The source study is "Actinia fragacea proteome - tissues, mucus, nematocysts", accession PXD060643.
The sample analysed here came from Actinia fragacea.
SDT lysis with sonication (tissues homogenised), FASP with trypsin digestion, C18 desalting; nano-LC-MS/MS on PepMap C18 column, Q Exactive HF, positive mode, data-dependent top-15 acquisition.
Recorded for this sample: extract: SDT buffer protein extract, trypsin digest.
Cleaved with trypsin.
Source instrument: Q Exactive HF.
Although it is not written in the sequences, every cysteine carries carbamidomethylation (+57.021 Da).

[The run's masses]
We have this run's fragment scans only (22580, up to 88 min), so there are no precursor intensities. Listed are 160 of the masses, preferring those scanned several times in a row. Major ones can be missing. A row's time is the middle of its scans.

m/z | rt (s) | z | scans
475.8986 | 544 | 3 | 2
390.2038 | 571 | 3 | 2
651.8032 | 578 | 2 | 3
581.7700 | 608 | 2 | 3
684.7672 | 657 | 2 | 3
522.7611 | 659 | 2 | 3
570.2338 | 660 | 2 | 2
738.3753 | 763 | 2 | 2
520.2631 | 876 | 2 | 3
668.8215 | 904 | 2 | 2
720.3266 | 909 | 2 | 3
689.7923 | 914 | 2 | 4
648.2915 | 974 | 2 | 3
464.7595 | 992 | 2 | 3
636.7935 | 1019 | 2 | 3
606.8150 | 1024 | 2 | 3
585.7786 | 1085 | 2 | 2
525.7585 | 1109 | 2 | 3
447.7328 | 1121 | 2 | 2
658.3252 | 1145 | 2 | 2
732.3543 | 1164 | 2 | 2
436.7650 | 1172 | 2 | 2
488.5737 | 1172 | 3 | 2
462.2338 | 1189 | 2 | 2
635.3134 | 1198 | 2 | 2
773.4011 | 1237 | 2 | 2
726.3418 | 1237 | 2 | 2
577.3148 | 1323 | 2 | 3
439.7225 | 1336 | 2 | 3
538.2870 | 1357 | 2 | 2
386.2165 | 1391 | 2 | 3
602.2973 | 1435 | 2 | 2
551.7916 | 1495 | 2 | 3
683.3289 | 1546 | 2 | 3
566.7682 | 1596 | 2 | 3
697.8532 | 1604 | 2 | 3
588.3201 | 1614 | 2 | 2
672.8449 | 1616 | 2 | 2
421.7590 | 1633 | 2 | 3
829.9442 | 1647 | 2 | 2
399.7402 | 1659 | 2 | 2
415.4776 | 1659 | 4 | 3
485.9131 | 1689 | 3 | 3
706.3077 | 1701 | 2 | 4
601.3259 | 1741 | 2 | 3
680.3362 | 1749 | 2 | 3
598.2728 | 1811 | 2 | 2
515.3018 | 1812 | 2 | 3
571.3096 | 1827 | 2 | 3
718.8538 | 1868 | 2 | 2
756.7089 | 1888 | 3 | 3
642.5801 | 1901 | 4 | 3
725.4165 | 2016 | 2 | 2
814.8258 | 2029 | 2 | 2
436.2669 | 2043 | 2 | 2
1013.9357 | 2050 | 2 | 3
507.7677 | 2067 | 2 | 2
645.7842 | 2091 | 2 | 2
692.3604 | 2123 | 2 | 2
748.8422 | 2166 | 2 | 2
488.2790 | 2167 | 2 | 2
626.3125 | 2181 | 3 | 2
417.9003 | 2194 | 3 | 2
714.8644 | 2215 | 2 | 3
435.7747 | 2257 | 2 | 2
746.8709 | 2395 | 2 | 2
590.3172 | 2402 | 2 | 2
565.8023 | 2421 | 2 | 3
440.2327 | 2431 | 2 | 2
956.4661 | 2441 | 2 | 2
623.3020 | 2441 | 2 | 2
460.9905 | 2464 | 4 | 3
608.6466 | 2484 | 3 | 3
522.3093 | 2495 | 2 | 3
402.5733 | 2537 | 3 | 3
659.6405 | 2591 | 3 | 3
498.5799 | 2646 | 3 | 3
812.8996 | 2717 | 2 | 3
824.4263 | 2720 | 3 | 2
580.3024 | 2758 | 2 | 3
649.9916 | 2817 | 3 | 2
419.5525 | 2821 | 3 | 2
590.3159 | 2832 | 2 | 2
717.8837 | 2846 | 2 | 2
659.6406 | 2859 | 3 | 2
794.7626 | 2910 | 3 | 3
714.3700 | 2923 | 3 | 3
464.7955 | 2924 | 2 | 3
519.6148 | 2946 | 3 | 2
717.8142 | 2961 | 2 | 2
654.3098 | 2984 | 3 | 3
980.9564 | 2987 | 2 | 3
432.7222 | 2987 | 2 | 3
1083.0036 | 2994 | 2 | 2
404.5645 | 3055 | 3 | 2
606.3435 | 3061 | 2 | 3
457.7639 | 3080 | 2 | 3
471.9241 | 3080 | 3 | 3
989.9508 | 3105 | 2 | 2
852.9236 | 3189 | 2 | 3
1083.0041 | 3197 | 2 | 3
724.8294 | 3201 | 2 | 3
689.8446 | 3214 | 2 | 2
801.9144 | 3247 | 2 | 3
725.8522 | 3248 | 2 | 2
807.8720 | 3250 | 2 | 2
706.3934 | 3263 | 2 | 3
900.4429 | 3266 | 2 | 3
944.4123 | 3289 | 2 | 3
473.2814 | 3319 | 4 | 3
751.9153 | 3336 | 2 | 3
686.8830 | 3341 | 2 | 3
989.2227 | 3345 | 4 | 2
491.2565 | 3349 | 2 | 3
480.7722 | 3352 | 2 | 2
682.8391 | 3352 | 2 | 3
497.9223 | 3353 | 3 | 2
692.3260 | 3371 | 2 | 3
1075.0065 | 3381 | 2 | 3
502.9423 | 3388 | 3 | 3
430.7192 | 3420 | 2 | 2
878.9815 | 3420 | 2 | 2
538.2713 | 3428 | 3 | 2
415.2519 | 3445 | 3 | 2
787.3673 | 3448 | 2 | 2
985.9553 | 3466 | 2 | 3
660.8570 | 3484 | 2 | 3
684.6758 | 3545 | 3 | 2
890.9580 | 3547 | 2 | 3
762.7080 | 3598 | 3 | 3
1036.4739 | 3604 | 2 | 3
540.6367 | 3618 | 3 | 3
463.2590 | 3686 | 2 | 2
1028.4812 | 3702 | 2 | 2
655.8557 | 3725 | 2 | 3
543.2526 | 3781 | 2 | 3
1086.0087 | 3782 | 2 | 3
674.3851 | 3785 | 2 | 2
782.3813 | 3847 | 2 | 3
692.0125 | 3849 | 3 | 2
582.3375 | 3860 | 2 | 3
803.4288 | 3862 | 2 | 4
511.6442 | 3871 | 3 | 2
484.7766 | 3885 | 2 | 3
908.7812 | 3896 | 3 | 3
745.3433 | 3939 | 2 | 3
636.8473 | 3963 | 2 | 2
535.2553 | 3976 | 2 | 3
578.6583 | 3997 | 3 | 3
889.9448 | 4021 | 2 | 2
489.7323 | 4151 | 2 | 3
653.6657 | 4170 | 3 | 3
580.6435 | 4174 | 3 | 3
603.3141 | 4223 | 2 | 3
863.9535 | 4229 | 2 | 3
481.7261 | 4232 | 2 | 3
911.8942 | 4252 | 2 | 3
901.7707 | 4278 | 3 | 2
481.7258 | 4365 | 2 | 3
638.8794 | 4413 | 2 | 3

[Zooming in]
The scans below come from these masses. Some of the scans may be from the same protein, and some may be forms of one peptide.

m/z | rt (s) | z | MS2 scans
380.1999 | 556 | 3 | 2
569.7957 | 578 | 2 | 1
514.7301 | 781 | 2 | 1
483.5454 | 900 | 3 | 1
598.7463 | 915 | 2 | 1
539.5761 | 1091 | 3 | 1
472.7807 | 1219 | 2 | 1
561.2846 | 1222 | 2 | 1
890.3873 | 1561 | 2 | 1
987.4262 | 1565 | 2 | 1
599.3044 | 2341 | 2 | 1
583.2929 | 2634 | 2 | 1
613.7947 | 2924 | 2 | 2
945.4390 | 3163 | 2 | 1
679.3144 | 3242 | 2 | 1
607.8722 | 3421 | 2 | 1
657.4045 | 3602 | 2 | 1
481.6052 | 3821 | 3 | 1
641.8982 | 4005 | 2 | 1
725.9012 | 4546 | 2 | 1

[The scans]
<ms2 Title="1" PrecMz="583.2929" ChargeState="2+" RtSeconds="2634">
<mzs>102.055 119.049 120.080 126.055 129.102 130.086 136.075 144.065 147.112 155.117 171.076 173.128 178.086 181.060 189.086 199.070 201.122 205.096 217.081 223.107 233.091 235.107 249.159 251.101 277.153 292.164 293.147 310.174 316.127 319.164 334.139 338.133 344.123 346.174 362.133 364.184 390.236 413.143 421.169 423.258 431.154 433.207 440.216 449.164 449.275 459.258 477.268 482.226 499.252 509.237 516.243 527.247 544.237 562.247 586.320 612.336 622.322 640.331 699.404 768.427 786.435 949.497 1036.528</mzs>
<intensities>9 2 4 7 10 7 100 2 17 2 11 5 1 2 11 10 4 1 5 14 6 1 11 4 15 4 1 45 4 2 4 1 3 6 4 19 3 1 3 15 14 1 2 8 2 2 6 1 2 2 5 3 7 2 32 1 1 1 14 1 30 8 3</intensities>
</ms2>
Marked peaks: y1 147.11, y2 310.17, y3 423.26, y4 586.32, y5 699.40, y6 786.44, y7 949.50, y8 1036.53, b2 217.08, y1-H2O 129.10, y1-NH3 130.09, y2-H2O 292.16, y2-NH3 293.15, y6-H2O 768.43, b2-H2O 199.07, b3-H2O 362.13, b4-H2O 449.16, b5-H2O 562.25, a1 102.06, a2 189.09, int. SI-CO 173.13, int. SI 201.12, int. SY-CO 223.11, int. SY-H2O 233.09, int. IY-CO 249.16, int. SY 251.10, int. IY 277.15, int. SYS 338.13, int. YSI-H2O 346.17, int. YSI 364.18, int. IYI 390.24, int. YIY 440.22, int. SIYI 477.27, int. YSIY 527.25, Y immonium 136.08
Match: ESYSIYIYK - confident

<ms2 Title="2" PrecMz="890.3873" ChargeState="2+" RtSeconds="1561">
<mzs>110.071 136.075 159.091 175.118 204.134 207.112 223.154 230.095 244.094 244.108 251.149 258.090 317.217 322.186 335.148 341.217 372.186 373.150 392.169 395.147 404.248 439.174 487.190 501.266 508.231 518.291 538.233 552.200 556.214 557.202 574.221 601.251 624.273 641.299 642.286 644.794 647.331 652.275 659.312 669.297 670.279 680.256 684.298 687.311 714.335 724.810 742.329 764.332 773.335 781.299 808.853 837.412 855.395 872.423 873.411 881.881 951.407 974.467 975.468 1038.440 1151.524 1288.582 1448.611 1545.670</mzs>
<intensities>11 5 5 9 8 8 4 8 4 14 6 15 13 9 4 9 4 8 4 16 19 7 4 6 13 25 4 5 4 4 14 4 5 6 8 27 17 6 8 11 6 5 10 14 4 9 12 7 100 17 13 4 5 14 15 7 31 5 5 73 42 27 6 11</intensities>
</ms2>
Marked peaks: y1 175.12, y2 335.15, y3 392.17, y4 552.20, y5 680.26, y6 781.30, y8 951.41, y9 1038.44, y10 1151.52, y11 1288.58, y11++ 644.79, y12 1448.61, y12++ 724.81, y13 1545.67, y13++ 773.34, y14++ 808.85, b6 742.33, y13-H2O++ 764.33, a2 207.11, a6 714.34, int. HL-CO 223.15, int. PC-CO 230.10, int. HL 251.15, int. PC 258.09, int. PCH 395.15, int. PCHL 508.23, H immonium 110.07, Y immonium 136.08
Match: YAPCHLSGITQCGCR - confident

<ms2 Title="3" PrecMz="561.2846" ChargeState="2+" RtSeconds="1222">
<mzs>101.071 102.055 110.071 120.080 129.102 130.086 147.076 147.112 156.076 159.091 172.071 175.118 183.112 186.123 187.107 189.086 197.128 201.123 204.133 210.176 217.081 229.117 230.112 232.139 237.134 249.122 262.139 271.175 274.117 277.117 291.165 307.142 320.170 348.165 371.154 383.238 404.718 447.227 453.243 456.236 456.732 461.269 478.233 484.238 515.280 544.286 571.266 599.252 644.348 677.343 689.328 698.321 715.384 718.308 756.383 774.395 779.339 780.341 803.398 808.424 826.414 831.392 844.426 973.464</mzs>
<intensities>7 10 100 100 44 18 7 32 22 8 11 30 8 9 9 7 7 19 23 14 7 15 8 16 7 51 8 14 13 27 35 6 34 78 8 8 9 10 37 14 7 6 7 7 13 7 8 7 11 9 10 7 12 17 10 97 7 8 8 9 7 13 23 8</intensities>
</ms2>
Marked peaks: y1 147.11, y2 204.13, y3 291.17, y5 461.27, y7 677.34, y8 774.40, b3 348.17, b7 718.31, b8 831.39, y1-H2O 129.10, y1-NH3 130.09, y2-H2O 186.12, y2-NH3 187.11, y8-H2O 756.38, y9-H2O++ 447.23, a2 183.11, a3 320.17, a8 803.40, int. DT-CO 189.09, int. IS 201.12, int. DT 217.08, int. VH 237.13, int. PDTG 371.15, int. PDTGI 484.24, int. PDTGIS 571.27, Q immonium 101.07, H immonium 110.07
Match: (-17.03)-QVHPDTGISGK - confident

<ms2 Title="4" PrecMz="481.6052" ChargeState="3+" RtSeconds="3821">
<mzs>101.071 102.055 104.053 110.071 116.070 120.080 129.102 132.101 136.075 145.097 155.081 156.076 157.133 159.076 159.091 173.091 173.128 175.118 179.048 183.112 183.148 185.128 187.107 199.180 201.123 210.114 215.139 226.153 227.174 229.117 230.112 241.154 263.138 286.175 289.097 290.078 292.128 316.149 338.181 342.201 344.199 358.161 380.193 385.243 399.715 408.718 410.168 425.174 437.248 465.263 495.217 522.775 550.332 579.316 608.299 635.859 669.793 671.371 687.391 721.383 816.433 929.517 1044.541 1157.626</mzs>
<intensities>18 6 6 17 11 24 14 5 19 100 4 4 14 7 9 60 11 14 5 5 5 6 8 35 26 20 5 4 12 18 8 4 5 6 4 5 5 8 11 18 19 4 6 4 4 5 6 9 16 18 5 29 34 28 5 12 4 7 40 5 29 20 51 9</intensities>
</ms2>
Marked peaks: y1 175.12, y2 338.18, y3 437.25, y4 550.33, y5 687.39, y5++ 344.20, y6 816.43, y6++ 408.72, y7 929.52, y7++ 465.26, y8 1044.54, y8++ 522.78, y9 1157.63, y9++ 579.32, y10++ 635.86, y11++ 671.37, b2 173.09, b3 286.18, y6-H2O++ 399.72, b2-H2O 155.08, a2 145.10, int. AL-CO 157.13, int. AL 185.13, int. LI-CO 199.18, int. ID-CO 201.12, int. LI 227.17, int. ID 229.12, int. VY 263.14, int. LID 342.20, int. DLE 358.16, int. LEH 380.19, int. DLEH 495.22, E immonium 102.06, H immonium 110.07, Y immonium 136.08
Match: TALIDLEHLVYR - confident

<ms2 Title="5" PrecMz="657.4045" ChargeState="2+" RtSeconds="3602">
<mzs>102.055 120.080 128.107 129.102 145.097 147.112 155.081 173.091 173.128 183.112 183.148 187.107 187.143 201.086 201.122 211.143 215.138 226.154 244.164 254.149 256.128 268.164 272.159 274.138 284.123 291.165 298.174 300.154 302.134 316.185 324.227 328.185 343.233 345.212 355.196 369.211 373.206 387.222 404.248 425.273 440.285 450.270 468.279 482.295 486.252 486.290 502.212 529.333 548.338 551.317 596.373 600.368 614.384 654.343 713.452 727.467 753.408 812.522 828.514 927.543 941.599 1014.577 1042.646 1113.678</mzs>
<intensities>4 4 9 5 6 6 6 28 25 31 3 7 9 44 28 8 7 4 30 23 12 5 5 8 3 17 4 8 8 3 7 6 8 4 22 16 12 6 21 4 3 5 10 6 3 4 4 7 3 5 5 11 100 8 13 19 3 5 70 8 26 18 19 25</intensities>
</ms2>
Marked peaks: y1 147.11, y3 291.17, y4 404.25, y6 614.38, y7 727.47, y8 828.51, y9 941.60, y10 1042.65, y11 1113.68, b2 201.12, b3 272.16, b4 373.21, b5 486.29, y1-H2O 129.10, y3-NH3 274.14, y4-NH3 387.22, y6-H2O 596.37, y11-H2O++ 548.34, b2-H2O 183.11, b3-H2O 254.15, b4-H2O 355.20, b5-H2O 468.28, a2 173.13, a3 244.16, a4 345.21, int. TA-CO 145.10, int. TA-H2O 155.08, int. TA 173.09, int. IP-CO 183.15, int. TI-CO 187.14, int. IP 211.14, int. TI 215.14, int. TIT-H2O 298.17, int. TIT 316.19, int. IPI 324.23, int. ITIP 425.27
Match: VTATITIPIIGSK - confident

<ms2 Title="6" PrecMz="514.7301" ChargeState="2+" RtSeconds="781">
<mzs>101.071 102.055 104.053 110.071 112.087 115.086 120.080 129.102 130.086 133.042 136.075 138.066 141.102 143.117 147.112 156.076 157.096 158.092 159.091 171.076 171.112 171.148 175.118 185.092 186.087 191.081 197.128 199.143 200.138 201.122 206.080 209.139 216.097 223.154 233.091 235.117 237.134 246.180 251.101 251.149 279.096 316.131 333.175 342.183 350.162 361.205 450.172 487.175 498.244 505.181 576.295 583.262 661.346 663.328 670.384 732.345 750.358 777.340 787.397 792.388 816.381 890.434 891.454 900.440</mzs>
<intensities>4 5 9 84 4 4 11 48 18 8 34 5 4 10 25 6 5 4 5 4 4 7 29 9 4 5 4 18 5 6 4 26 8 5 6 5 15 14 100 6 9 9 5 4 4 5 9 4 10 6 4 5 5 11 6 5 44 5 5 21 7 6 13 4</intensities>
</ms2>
Marked peaks: y1 147.11, y2 246.18, y3 361.21, y5 576.30, y6 663.33, y7 750.36, b2 279.10, y1-H2O 129.10, y1-NH3 130.09, y7-H2O 732.35, a2 251.10, Y immonium 136.08
Match: DYSSNTDVK - confident

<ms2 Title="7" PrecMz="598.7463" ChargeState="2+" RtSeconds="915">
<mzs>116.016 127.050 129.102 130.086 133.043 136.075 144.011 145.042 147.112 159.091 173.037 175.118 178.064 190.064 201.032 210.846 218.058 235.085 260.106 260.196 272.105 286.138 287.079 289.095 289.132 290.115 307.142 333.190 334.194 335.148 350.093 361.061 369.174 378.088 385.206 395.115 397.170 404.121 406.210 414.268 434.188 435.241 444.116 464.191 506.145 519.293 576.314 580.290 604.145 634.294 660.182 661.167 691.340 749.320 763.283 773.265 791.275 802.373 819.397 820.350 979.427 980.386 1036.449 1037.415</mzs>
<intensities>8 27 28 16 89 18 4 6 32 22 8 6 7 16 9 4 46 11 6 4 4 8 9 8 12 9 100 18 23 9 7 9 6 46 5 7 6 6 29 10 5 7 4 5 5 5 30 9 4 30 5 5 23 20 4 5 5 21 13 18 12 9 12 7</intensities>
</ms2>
Marked peaks: y1 147.11, y2 307.14, y3 406.21, y4 519.29, y5 576.31, y6 691.34, y7 819.40, y8 979.43, y9 1036.45, b2 218.06, b3 378.09, b4 506.15, b7 791.28, y1-H2O 129.10, y1-NH3 130.09, y2-H2O 289.13, y2-NH3 290.12, y7-NH3 802.37, b5-NH3 604.15, b6-H2O 660.18, b6-NH3 661.17, b7-H2O 773.27, a1 133.04, a2 190.06, a3 350.09, a7 763.28, int. VC 260.11, int. DGL 286.14, int. CQ 289.10, int. DGLV 385.21, int. CQD 404.12
Match: CGCQDGLVCK - confident

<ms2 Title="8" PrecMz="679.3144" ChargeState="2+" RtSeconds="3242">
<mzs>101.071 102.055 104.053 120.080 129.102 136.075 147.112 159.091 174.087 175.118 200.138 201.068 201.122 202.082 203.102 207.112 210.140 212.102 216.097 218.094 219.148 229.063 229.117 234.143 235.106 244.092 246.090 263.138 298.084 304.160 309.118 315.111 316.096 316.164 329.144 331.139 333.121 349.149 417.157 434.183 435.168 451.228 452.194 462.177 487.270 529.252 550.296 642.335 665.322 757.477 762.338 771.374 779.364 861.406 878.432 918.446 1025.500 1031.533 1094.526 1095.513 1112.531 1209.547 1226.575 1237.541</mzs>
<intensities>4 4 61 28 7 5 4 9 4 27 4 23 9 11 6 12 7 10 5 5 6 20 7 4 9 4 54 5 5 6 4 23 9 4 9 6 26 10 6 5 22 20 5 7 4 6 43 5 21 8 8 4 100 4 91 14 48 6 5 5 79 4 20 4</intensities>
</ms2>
Marked peaks: y1 175.12, y2 304.16, y3 451.23, y4 550.30, y5 665.32, y6 779.36, y7 878.43, y8 1025.50, y9 1112.53, y10 1226.58, b2 246.09, b3 333.12, y6-NH3 762.34, y7-NH3 861.41, y9-H2O 1094.53, y9-NH3 1095.51, y10-NH3 1209.55, b2-NH3 229.06, b3-H2O 315.11, b3-NH3 316.10, b4-H2O 462.18, a2 218.09, int. NS-CO 174.09, int. NS 202.08, int. SF-CO 207.11, int. SF 235.11, int. VND 329.14, int. NSF-H2O 331.14, int. NSF 349.15, E immonium 102.06, M immonium 104.05, F immonium 120.08
Match: MNSFVNDVFER - confident

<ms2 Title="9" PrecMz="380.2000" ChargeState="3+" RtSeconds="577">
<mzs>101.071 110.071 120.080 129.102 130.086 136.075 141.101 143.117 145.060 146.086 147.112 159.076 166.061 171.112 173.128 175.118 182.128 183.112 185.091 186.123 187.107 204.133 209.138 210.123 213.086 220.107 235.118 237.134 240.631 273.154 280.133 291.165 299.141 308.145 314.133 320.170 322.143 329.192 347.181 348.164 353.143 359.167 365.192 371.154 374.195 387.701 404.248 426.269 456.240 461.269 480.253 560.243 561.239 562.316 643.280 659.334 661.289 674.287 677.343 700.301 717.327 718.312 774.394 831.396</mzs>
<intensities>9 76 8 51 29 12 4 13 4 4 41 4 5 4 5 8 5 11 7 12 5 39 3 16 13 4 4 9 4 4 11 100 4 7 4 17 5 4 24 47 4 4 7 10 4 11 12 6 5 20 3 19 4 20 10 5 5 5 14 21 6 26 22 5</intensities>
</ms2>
Relative to scan 3, the neutral mass is about 17.02 Da heavier. Recurring here: scan 3's y1, y2, y3, y5, y7 and y8. Moved by the same mass: that scan's b3 to 365.19.
Marked peaks: y1 147.11, y2 204.13, y3 291.17, y3++ 146.09, y4 404.25, y5 461.27, y6 562.32, y7 677.34, y8 774.39, y8++ 387.70, b3 365.19, y1-H2O 129.10, y1-NH3 130.09, y2-H2O 186.12, y2-NH3 187.11, y3-H2O 273.15, y7-H2O 659.33, b2-H2O 210.12, b3-H2O 347.18, b3-NH3 348.16, b5-NH3 560.24, b5-H2O++ 280.13, b6-NH3 661.29, b7-H2O 717.33, b7-NH3 718.31, b7-H2O++ 359.17, b8-NH3 831.40, a1 101.07, precursor-H2O+++ 374.20, int. GI-CO 143.12, int. SG 145.06, int. TG 159.08, int. GI 171.11, int. PD-CO 185.09, int. VH-CO 209.14, int. PD 213.09, int. HP 235.12, int. VH 237.13, int. PDT 314.13, int. PDTG 371.15, H immonium 110.07
Match: QVHPDTGISGK - confident

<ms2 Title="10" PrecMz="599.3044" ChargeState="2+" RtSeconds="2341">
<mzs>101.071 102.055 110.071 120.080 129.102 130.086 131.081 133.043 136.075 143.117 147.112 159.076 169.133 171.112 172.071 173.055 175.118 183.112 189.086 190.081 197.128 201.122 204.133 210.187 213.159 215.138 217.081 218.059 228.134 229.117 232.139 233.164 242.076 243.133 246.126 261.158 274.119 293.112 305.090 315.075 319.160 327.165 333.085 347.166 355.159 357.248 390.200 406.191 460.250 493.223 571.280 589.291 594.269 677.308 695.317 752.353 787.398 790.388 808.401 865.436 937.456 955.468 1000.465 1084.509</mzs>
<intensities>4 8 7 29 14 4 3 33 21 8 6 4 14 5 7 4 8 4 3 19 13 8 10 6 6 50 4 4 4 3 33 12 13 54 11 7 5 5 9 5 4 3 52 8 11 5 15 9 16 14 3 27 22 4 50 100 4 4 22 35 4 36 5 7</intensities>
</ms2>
Marked peaks: y1 147.11, y2 204.13, y3 319.16, y4 406.19, y5 493.22, y6 594.27, y7 695.32, y8 808.40, y9 955.47, y10 1084.51, b2 243.13, b3 390.20, y1-H2O 129.10, y1-NH3 130.09, y7-H2O 677.31, y8-H2O 790.39, y9-H2O 937.46, a2 215.14, E immonium 102.06, F immonium 120.08
Match: LEFLTTSSDGK - confident
Apparently also in the isolation window: DGCIYELDGR, charge 2, m/z 599.26; its peaks: b2 173.06, y1 175.12, y2 232.14, b3 333.09, y3 347.17, y4 460.25, y5 589.29, y6 752.35, y7 865.44

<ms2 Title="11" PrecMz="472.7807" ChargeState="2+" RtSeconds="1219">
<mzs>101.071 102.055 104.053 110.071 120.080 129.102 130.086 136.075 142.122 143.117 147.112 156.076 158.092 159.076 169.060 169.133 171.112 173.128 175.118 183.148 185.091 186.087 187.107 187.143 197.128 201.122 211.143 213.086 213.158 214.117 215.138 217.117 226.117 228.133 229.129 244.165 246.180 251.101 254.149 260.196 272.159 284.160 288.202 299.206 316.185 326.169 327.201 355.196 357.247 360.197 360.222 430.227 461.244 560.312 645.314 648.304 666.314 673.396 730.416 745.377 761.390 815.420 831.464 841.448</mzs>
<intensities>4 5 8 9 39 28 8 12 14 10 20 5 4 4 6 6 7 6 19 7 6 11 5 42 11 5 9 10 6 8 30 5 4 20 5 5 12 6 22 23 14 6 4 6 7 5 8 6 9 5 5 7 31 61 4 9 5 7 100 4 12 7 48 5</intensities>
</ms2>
Marked peaks: -
Match: no confident match

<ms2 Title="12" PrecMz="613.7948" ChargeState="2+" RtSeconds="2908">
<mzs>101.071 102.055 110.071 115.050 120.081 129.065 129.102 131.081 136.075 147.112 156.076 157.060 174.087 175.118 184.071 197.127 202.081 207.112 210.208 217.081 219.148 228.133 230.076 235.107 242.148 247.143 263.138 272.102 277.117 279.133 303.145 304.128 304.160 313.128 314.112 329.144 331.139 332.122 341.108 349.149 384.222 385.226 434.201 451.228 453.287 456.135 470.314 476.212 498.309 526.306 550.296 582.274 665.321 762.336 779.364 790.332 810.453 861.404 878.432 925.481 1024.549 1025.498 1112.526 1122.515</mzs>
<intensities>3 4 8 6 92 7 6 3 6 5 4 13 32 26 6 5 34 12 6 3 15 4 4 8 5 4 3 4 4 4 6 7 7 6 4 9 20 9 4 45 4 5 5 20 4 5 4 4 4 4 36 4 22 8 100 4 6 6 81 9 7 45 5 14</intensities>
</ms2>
Compared with scan 8, the neutral mass is about 131.04 Da lighter. Recurring here: scan 8's y2, y3, y4, y5, y6, y7, y8 and y9. Shifted by that mass: scan 8's b3 to 202.08 (b2 here).
Marked peaks: y1 175.12, y2 304.16, y3 451.23, y4 550.30, y5 665.32, y6 779.36, y7 878.43, y8 1025.50, y9 1112.53, b2 202.08, b3 349.15, y3-NH3 434.20, y6-NH3 762.34, y7-NH3 861.40, b2-H2O 184.07, b3-H2O 331.14, b3-NH3 332.12, a2 174.09, int. SF-CO 207.11, int. FV-CO 219.15, int. ND 230.08, int. SF 235.11, int. FV 247.14, int. FE 277.12, int. VND 329.14, int. FVND 476.21, E immonium 102.06, F immonium 120.08
Match: NSFVNDVFER - confident

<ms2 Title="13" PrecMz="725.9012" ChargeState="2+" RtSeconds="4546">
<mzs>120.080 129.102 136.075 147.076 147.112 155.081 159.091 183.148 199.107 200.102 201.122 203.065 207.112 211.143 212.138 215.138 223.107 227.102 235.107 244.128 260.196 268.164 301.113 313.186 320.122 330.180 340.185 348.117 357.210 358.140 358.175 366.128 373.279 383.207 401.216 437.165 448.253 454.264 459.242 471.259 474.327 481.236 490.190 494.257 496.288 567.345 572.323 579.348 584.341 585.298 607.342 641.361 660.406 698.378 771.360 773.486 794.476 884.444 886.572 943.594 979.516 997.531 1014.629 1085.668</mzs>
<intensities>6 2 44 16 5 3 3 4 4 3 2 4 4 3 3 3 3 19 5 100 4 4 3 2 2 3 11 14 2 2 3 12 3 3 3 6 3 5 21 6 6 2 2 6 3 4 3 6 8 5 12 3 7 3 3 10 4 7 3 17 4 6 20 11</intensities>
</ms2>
Marked peaks: y1 147.11, y2 260.20, y3 373.28, y4 474.33, y5 660.41, y6 773.49, y7 886.57, y8 943.59, y9 1014.63, y10 1085.67, b2 203.07, b3 366.13, b4 437.17, y1-H2O 129.10, b3-H2O 348.12, b5-H2O 490.19, int. AAG 200.10, int. AAGI 313.19, int. LWT-H2O 383.21, int. LWT 401.22, Y immonium 136.08, W immonium 159.09
Match: DSYAAGILWTIIK - confident

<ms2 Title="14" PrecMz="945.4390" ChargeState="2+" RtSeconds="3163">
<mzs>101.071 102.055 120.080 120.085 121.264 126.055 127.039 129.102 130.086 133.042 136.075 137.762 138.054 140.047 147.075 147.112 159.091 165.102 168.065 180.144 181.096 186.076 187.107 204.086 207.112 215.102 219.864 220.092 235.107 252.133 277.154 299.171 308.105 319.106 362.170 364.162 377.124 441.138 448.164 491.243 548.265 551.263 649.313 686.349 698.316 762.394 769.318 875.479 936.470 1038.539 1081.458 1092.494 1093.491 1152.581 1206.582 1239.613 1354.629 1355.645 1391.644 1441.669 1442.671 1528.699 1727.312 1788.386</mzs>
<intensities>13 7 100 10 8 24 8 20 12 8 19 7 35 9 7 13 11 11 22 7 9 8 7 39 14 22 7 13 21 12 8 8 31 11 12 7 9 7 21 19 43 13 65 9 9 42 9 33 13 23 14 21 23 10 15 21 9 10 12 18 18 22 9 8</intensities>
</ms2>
Marked peaks: y1 147.11, y4 491.24, y5 548.27, y6 649.31, y7 762.39, y8 875.48, y9 1038.54, y10 1152.58, y11 1239.61, y12 1354.63, y13 1441.67, y14 1528.70, b2 215.10, b3 362.17, y1-H2O 129.10, y1-NH3 130.09, a2 187.11, int. FS-CO 207.11, int. FS 235.11, int. YL 277.15, Q immonium 101.07, E immonium 102.06, F immonium 120.08, Y immonium 136.08, y13 isotope 1442.67
Match: VDFSSDSNYLLTGSQEK - confident

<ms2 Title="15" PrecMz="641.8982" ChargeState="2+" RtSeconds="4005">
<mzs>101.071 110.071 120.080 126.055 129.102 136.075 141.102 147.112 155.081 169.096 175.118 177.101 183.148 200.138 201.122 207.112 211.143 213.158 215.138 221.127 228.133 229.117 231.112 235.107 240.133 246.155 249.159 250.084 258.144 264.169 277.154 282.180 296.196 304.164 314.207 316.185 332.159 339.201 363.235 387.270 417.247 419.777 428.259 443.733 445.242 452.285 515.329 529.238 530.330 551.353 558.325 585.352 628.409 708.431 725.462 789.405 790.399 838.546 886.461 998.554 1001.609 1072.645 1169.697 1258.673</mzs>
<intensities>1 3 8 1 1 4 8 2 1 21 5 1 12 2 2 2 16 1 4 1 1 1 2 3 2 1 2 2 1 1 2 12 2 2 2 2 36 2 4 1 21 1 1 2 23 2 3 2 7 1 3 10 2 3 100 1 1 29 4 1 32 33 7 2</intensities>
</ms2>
Marked peaks: y1 175.12, y3 387.27, y4 515.33, y5 628.41, y6 725.46, y6++ 363.24, y7 838.55, y7++ 419.78, y8 1001.61, y9 1072.65, y10 1169.70, y10++ 585.35, b2 211.14, b3 282.18, b4 445.24, b5 558.33, y6-NH3 708.43, b3-H2O 264.17, a2 183.15, a4 417.25, a5 530.33, int. PA-CO 141.10, int. PA 169.10, int. AY-CO 207.11, int. LV 213.16, int. AY 235.11, int. YL-CO 249.16, int. YL 277.15, int. PAY 332.16, int. PIQ 339.20, int. LPIQ 452.29, int. PIQLV 551.35, Q immonium 101.07, Y immonium 136.08
Match: LPAYLPIQLVR - confident

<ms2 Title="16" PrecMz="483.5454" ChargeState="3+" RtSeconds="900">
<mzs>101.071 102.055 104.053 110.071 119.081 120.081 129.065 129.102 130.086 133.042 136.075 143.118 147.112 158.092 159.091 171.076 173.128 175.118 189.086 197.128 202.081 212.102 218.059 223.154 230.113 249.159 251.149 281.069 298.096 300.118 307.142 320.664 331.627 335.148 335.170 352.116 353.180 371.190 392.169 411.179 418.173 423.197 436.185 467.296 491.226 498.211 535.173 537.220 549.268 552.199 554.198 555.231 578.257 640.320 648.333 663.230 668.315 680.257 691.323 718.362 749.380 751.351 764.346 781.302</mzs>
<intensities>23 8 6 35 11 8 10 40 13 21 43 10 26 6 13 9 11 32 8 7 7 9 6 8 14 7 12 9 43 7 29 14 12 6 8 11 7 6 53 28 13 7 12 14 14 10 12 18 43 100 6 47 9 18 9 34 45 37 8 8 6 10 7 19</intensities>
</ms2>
Relative to scan 2, the neutral mass is about 331.15 Da lighter. Shared peaks include that scan's y1, y2, y3, y4, y5 and y6. Moved by the same mass: that scan's b6 to 411.18 (b3 here).
Marked peaks: y1 175.12, y2 335.15, y3 392.17, y4 552.20, y5 680.26, y6 781.30, b2 298.10, b3 411.18, b4 498.21, b5 555.23, b6 668.32, y1-NH3 158.09, y4-NH3 535.17, y5-NH3 663.23, b5-H2O 537.22, b7-H2O 751.35, a1 133.04, a6 640.32, int. TQ-H2O 212.10, int. CG 218.06, int. HL-CO 223.15, int. TQ 230.11, int. HL 251.15, Q immonium 101.07, H immonium 110.07
Match: CHLSGITQCGCR - confident

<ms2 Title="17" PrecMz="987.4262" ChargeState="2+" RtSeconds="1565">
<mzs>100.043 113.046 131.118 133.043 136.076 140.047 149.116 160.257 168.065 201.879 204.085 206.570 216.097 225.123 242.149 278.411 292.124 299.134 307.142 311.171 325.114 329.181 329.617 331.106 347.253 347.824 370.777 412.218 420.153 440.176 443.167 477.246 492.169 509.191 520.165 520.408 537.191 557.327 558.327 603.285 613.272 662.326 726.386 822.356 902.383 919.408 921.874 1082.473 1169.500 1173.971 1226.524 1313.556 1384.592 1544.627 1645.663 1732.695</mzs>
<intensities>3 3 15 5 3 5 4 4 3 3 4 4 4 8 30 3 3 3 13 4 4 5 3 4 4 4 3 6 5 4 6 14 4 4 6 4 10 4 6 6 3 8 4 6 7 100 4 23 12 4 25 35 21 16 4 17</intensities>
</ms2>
Marked peaks: y2 307.14, y4 477.25, y6 662.33, y7 822.36, y8 919.41, y9 1082.47, y10 1169.50, y11 1226.52, y12 1313.56, y13 1384.59, y14 1544.63, y15 1645.66, y16 1732.70, b2 242.15, b3 329.18, y8-NH3 902.38, y17-H2O++ 921.87, b2-NH3 225.12, b3-H2O 311.17, b4-H2O 412.22, int. QS 216.10, int. STCA 420.15, int. PCGQ 443.17, int. PCGQGI 613.27, C(cam) immonium 133.04, Y immonium 136.08
Match: IQSTCASGSYPCGQGICK - confident

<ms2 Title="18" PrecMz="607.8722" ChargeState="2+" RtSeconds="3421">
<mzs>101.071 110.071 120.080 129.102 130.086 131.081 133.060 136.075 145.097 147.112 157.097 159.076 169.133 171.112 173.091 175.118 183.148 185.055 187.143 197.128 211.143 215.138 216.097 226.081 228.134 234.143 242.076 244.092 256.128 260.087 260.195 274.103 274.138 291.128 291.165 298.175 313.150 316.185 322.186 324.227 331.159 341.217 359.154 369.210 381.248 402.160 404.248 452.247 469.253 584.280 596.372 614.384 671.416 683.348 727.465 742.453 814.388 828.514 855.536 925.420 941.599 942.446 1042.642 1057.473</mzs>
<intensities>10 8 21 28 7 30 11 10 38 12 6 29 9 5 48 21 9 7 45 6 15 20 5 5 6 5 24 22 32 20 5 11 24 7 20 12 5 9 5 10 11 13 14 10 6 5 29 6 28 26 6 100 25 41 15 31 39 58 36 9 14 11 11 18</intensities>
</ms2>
Against scan 5, the neutral mass is about 99.06 Da lighter. The peaks in common include that scan's y1, y3, y4, y6, y7, y8, y9 and y10. Moved by the same mass: scan 5's b3 to 173.09 (b2 here), b4 to 274.14 (b3 here).
Marked peaks: y1 147.11, y2 234.14, y3 291.17, y4 404.25, y6 614.38, y7 727.47, y8 828.51, y9 941.60, y10 1042.64, b2 173.09, b3 274.14, y1-H2O 129.10, y1-NH3 130.09, y6-H2O 596.37, b3-H2O 256.13, b4-H2O 369.21, a2 145.10, int. TIT-H2O 298.18, int. TIT 316.19, int. IPI 324.23, int. PIIG 381.25
Match: TATITIPIIGSK - confident

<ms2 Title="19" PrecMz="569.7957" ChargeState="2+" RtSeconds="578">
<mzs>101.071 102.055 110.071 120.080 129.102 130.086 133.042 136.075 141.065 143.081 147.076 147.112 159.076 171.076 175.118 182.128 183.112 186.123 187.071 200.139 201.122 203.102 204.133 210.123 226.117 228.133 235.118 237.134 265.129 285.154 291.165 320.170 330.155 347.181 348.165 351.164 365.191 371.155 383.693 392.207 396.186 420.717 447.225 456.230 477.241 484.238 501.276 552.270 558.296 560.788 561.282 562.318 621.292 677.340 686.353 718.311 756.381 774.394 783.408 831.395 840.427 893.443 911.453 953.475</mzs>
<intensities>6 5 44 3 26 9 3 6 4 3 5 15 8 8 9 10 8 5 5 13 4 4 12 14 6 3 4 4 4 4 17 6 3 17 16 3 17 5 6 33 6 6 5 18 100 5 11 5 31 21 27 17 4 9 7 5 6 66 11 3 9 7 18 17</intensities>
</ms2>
Same neutral mass as scan 9, in a different charge state and at about the same time. Shared peaks include scan 9's b3, y1, y2, y3, y6, y7 and y8.
Marked peaks: y1 147.11, y2 204.13, y3 291.17, y6 562.32, y7 677.34, y8 774.39, y9 911.45, y9++ 456.23, b2 228.13, b3 365.19, y1-H2O 129.10, y1-NH3 130.09, y2-H2O 186.12, y8-H2O 756.38, y9-H2O 893.44, y9-H2O++ 447.23, b2-H2O 210.12, b3-H2O 347.18, b3-NH3 348.17, b7-NH3 718.31, b8-NH3 831.40, a1 101.07, a2 200.14, precursor-H2O++ 560.79, precursor-NH3++ 561.28, int. TG-H2O 141.07, int. TG 159.08, int. IS-H2O 183.11, int. IS 201.12, int. HP 235.12, int. VH 237.13, int. PDTG 371.16, int. PDTGI 484.24, H immonium 110.07
Match: QVHPDTGISGK - confident

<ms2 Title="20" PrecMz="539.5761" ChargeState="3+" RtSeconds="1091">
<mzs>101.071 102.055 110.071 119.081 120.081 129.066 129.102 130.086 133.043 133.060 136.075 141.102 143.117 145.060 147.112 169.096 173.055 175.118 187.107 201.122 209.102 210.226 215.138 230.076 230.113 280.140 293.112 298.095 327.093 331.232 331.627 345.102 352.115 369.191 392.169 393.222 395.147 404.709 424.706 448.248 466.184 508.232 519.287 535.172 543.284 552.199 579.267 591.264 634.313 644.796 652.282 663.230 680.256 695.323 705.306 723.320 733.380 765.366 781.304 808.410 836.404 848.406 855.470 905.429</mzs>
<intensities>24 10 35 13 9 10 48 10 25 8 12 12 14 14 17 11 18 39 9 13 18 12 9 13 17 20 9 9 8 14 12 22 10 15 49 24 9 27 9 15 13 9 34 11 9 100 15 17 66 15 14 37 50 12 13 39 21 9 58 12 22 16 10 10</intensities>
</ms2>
Compared with scan 2, this peptide measures about 163.05 Da lighter. Recurring here: that scan's y1, y3, y4, y5, y6 and y11++. Shifted by that mass: scan 2's b6 to 579.27 (b5 here).
Marked peaks: y1 175.12, y3 392.17, y4 552.20, y5 680.26, y6 781.30, y11++ 644.80, b2 169.10, b4 466.18, b5 579.27, b7 723.32, b8 836.40, y4-NH3 535.17, y5-NH3 663.23, b7-H2O 705.31, a2 141.10, a7 695.32, a8 808.41, int. SG 145.06, int. LS 201.12, int. IT 215.14, int. TQ 230.11, int. CH 298.10, int. PCH 395.15, int. PCHL 508.23, int. PCHLSG 652.28, Q immonium 101.07, H immonium 110.07, C(cam) immonium 133.04
Match: APCHLSGITQCGCR - confident

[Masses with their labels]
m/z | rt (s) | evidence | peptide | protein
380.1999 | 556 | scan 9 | QVHPDTGISGK | a variant or close relative of Histone H4 (A0A6P8H706)
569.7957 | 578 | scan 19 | QVHPDTGISGK | a variant or close relative of Histone H4 (A0A6P8H706)
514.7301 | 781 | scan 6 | DYSSNTDVK | Uncharacterized protein LOC116289304 (A0A6P8H6N1)
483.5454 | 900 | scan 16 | CHLSGITQCGCR | Uncharacterized protein LOC116303311 (A0A6P8INS9)
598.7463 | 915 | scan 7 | CGCQDGLVCK | Uncharacterized protein LOC116303311 (A0A6P8INS9)
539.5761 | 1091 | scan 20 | APCHLSGITQCGCR | Uncharacterized protein LOC116303311 (A0A6P8INS9)
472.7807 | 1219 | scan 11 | unlabelled | -
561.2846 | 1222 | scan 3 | (-17.03)-QVHPDTGISGK | a variant or close relative of Histone H4 (A0A6P8H706)
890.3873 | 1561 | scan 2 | YAPCHLSGITQCGCR | Uncharacterized protein LOC116303311 (A0A6P8INS9)
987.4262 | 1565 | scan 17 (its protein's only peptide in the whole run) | IQSTCASGSYPCGQGICK | MAM and LDL-receptor class A domain-containing protein 2-like (A0A6P8I808) (rests on one peptide)
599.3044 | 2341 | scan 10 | LEFLTTSSDGK | Transcobalamin-2-like (A0A6P8HM71)
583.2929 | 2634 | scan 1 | ESYSIYIYK | a variant or close relative of Histone H4 (A0A6P8H706)
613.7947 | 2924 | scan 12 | NSFVNDVFER | Histone H4 (A0A6P8H706)
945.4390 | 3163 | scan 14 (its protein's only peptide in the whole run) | VDFSSDSNYLLTGSQEK | Serine-threonine kinase receptor-associated protein (A0A6P8H9N1) (rests on one peptide)
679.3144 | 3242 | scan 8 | MNSFVNDVFER | Histone H4 (A0A6P8H706)
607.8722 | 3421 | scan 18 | TATITIPIIGSK | Uncharacterized protein LOC116303311 (A0A6P8INS9)
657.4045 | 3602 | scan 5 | VTATITIPIIGSK | Uncharacterized protein LOC116303311 (A0A6P8INS9)
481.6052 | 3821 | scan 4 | TALIDLEHLVYR | procollagen-proline 4-dioxygenase (A0A6P8I5R4)
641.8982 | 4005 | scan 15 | LPAYLPIQLVR | Ubiquitin carboxyl-terminal hydrolase (A0A6P8HA51)
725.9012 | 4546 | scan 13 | DSYAAGILWTIIK | Uncharacterized protein LOC116300735 (A0A6P8IFK0)

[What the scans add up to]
- Scans 1, 3, 8, 9, 12 and 19: 4 peptides of Histone H4 (LOC116289407, A0A6P8H706, Actinia tenebrosa) or of its close relatives.
- Scans 2, 5, 7, 16, 18 and 20: 6 peptides of Uncharacterized protein LOC116303311 (LOC116303311, A0A6P8INS9, Actinia tenebrosa). These scans cover residues 58-72 and 164-186 of its 195 residues.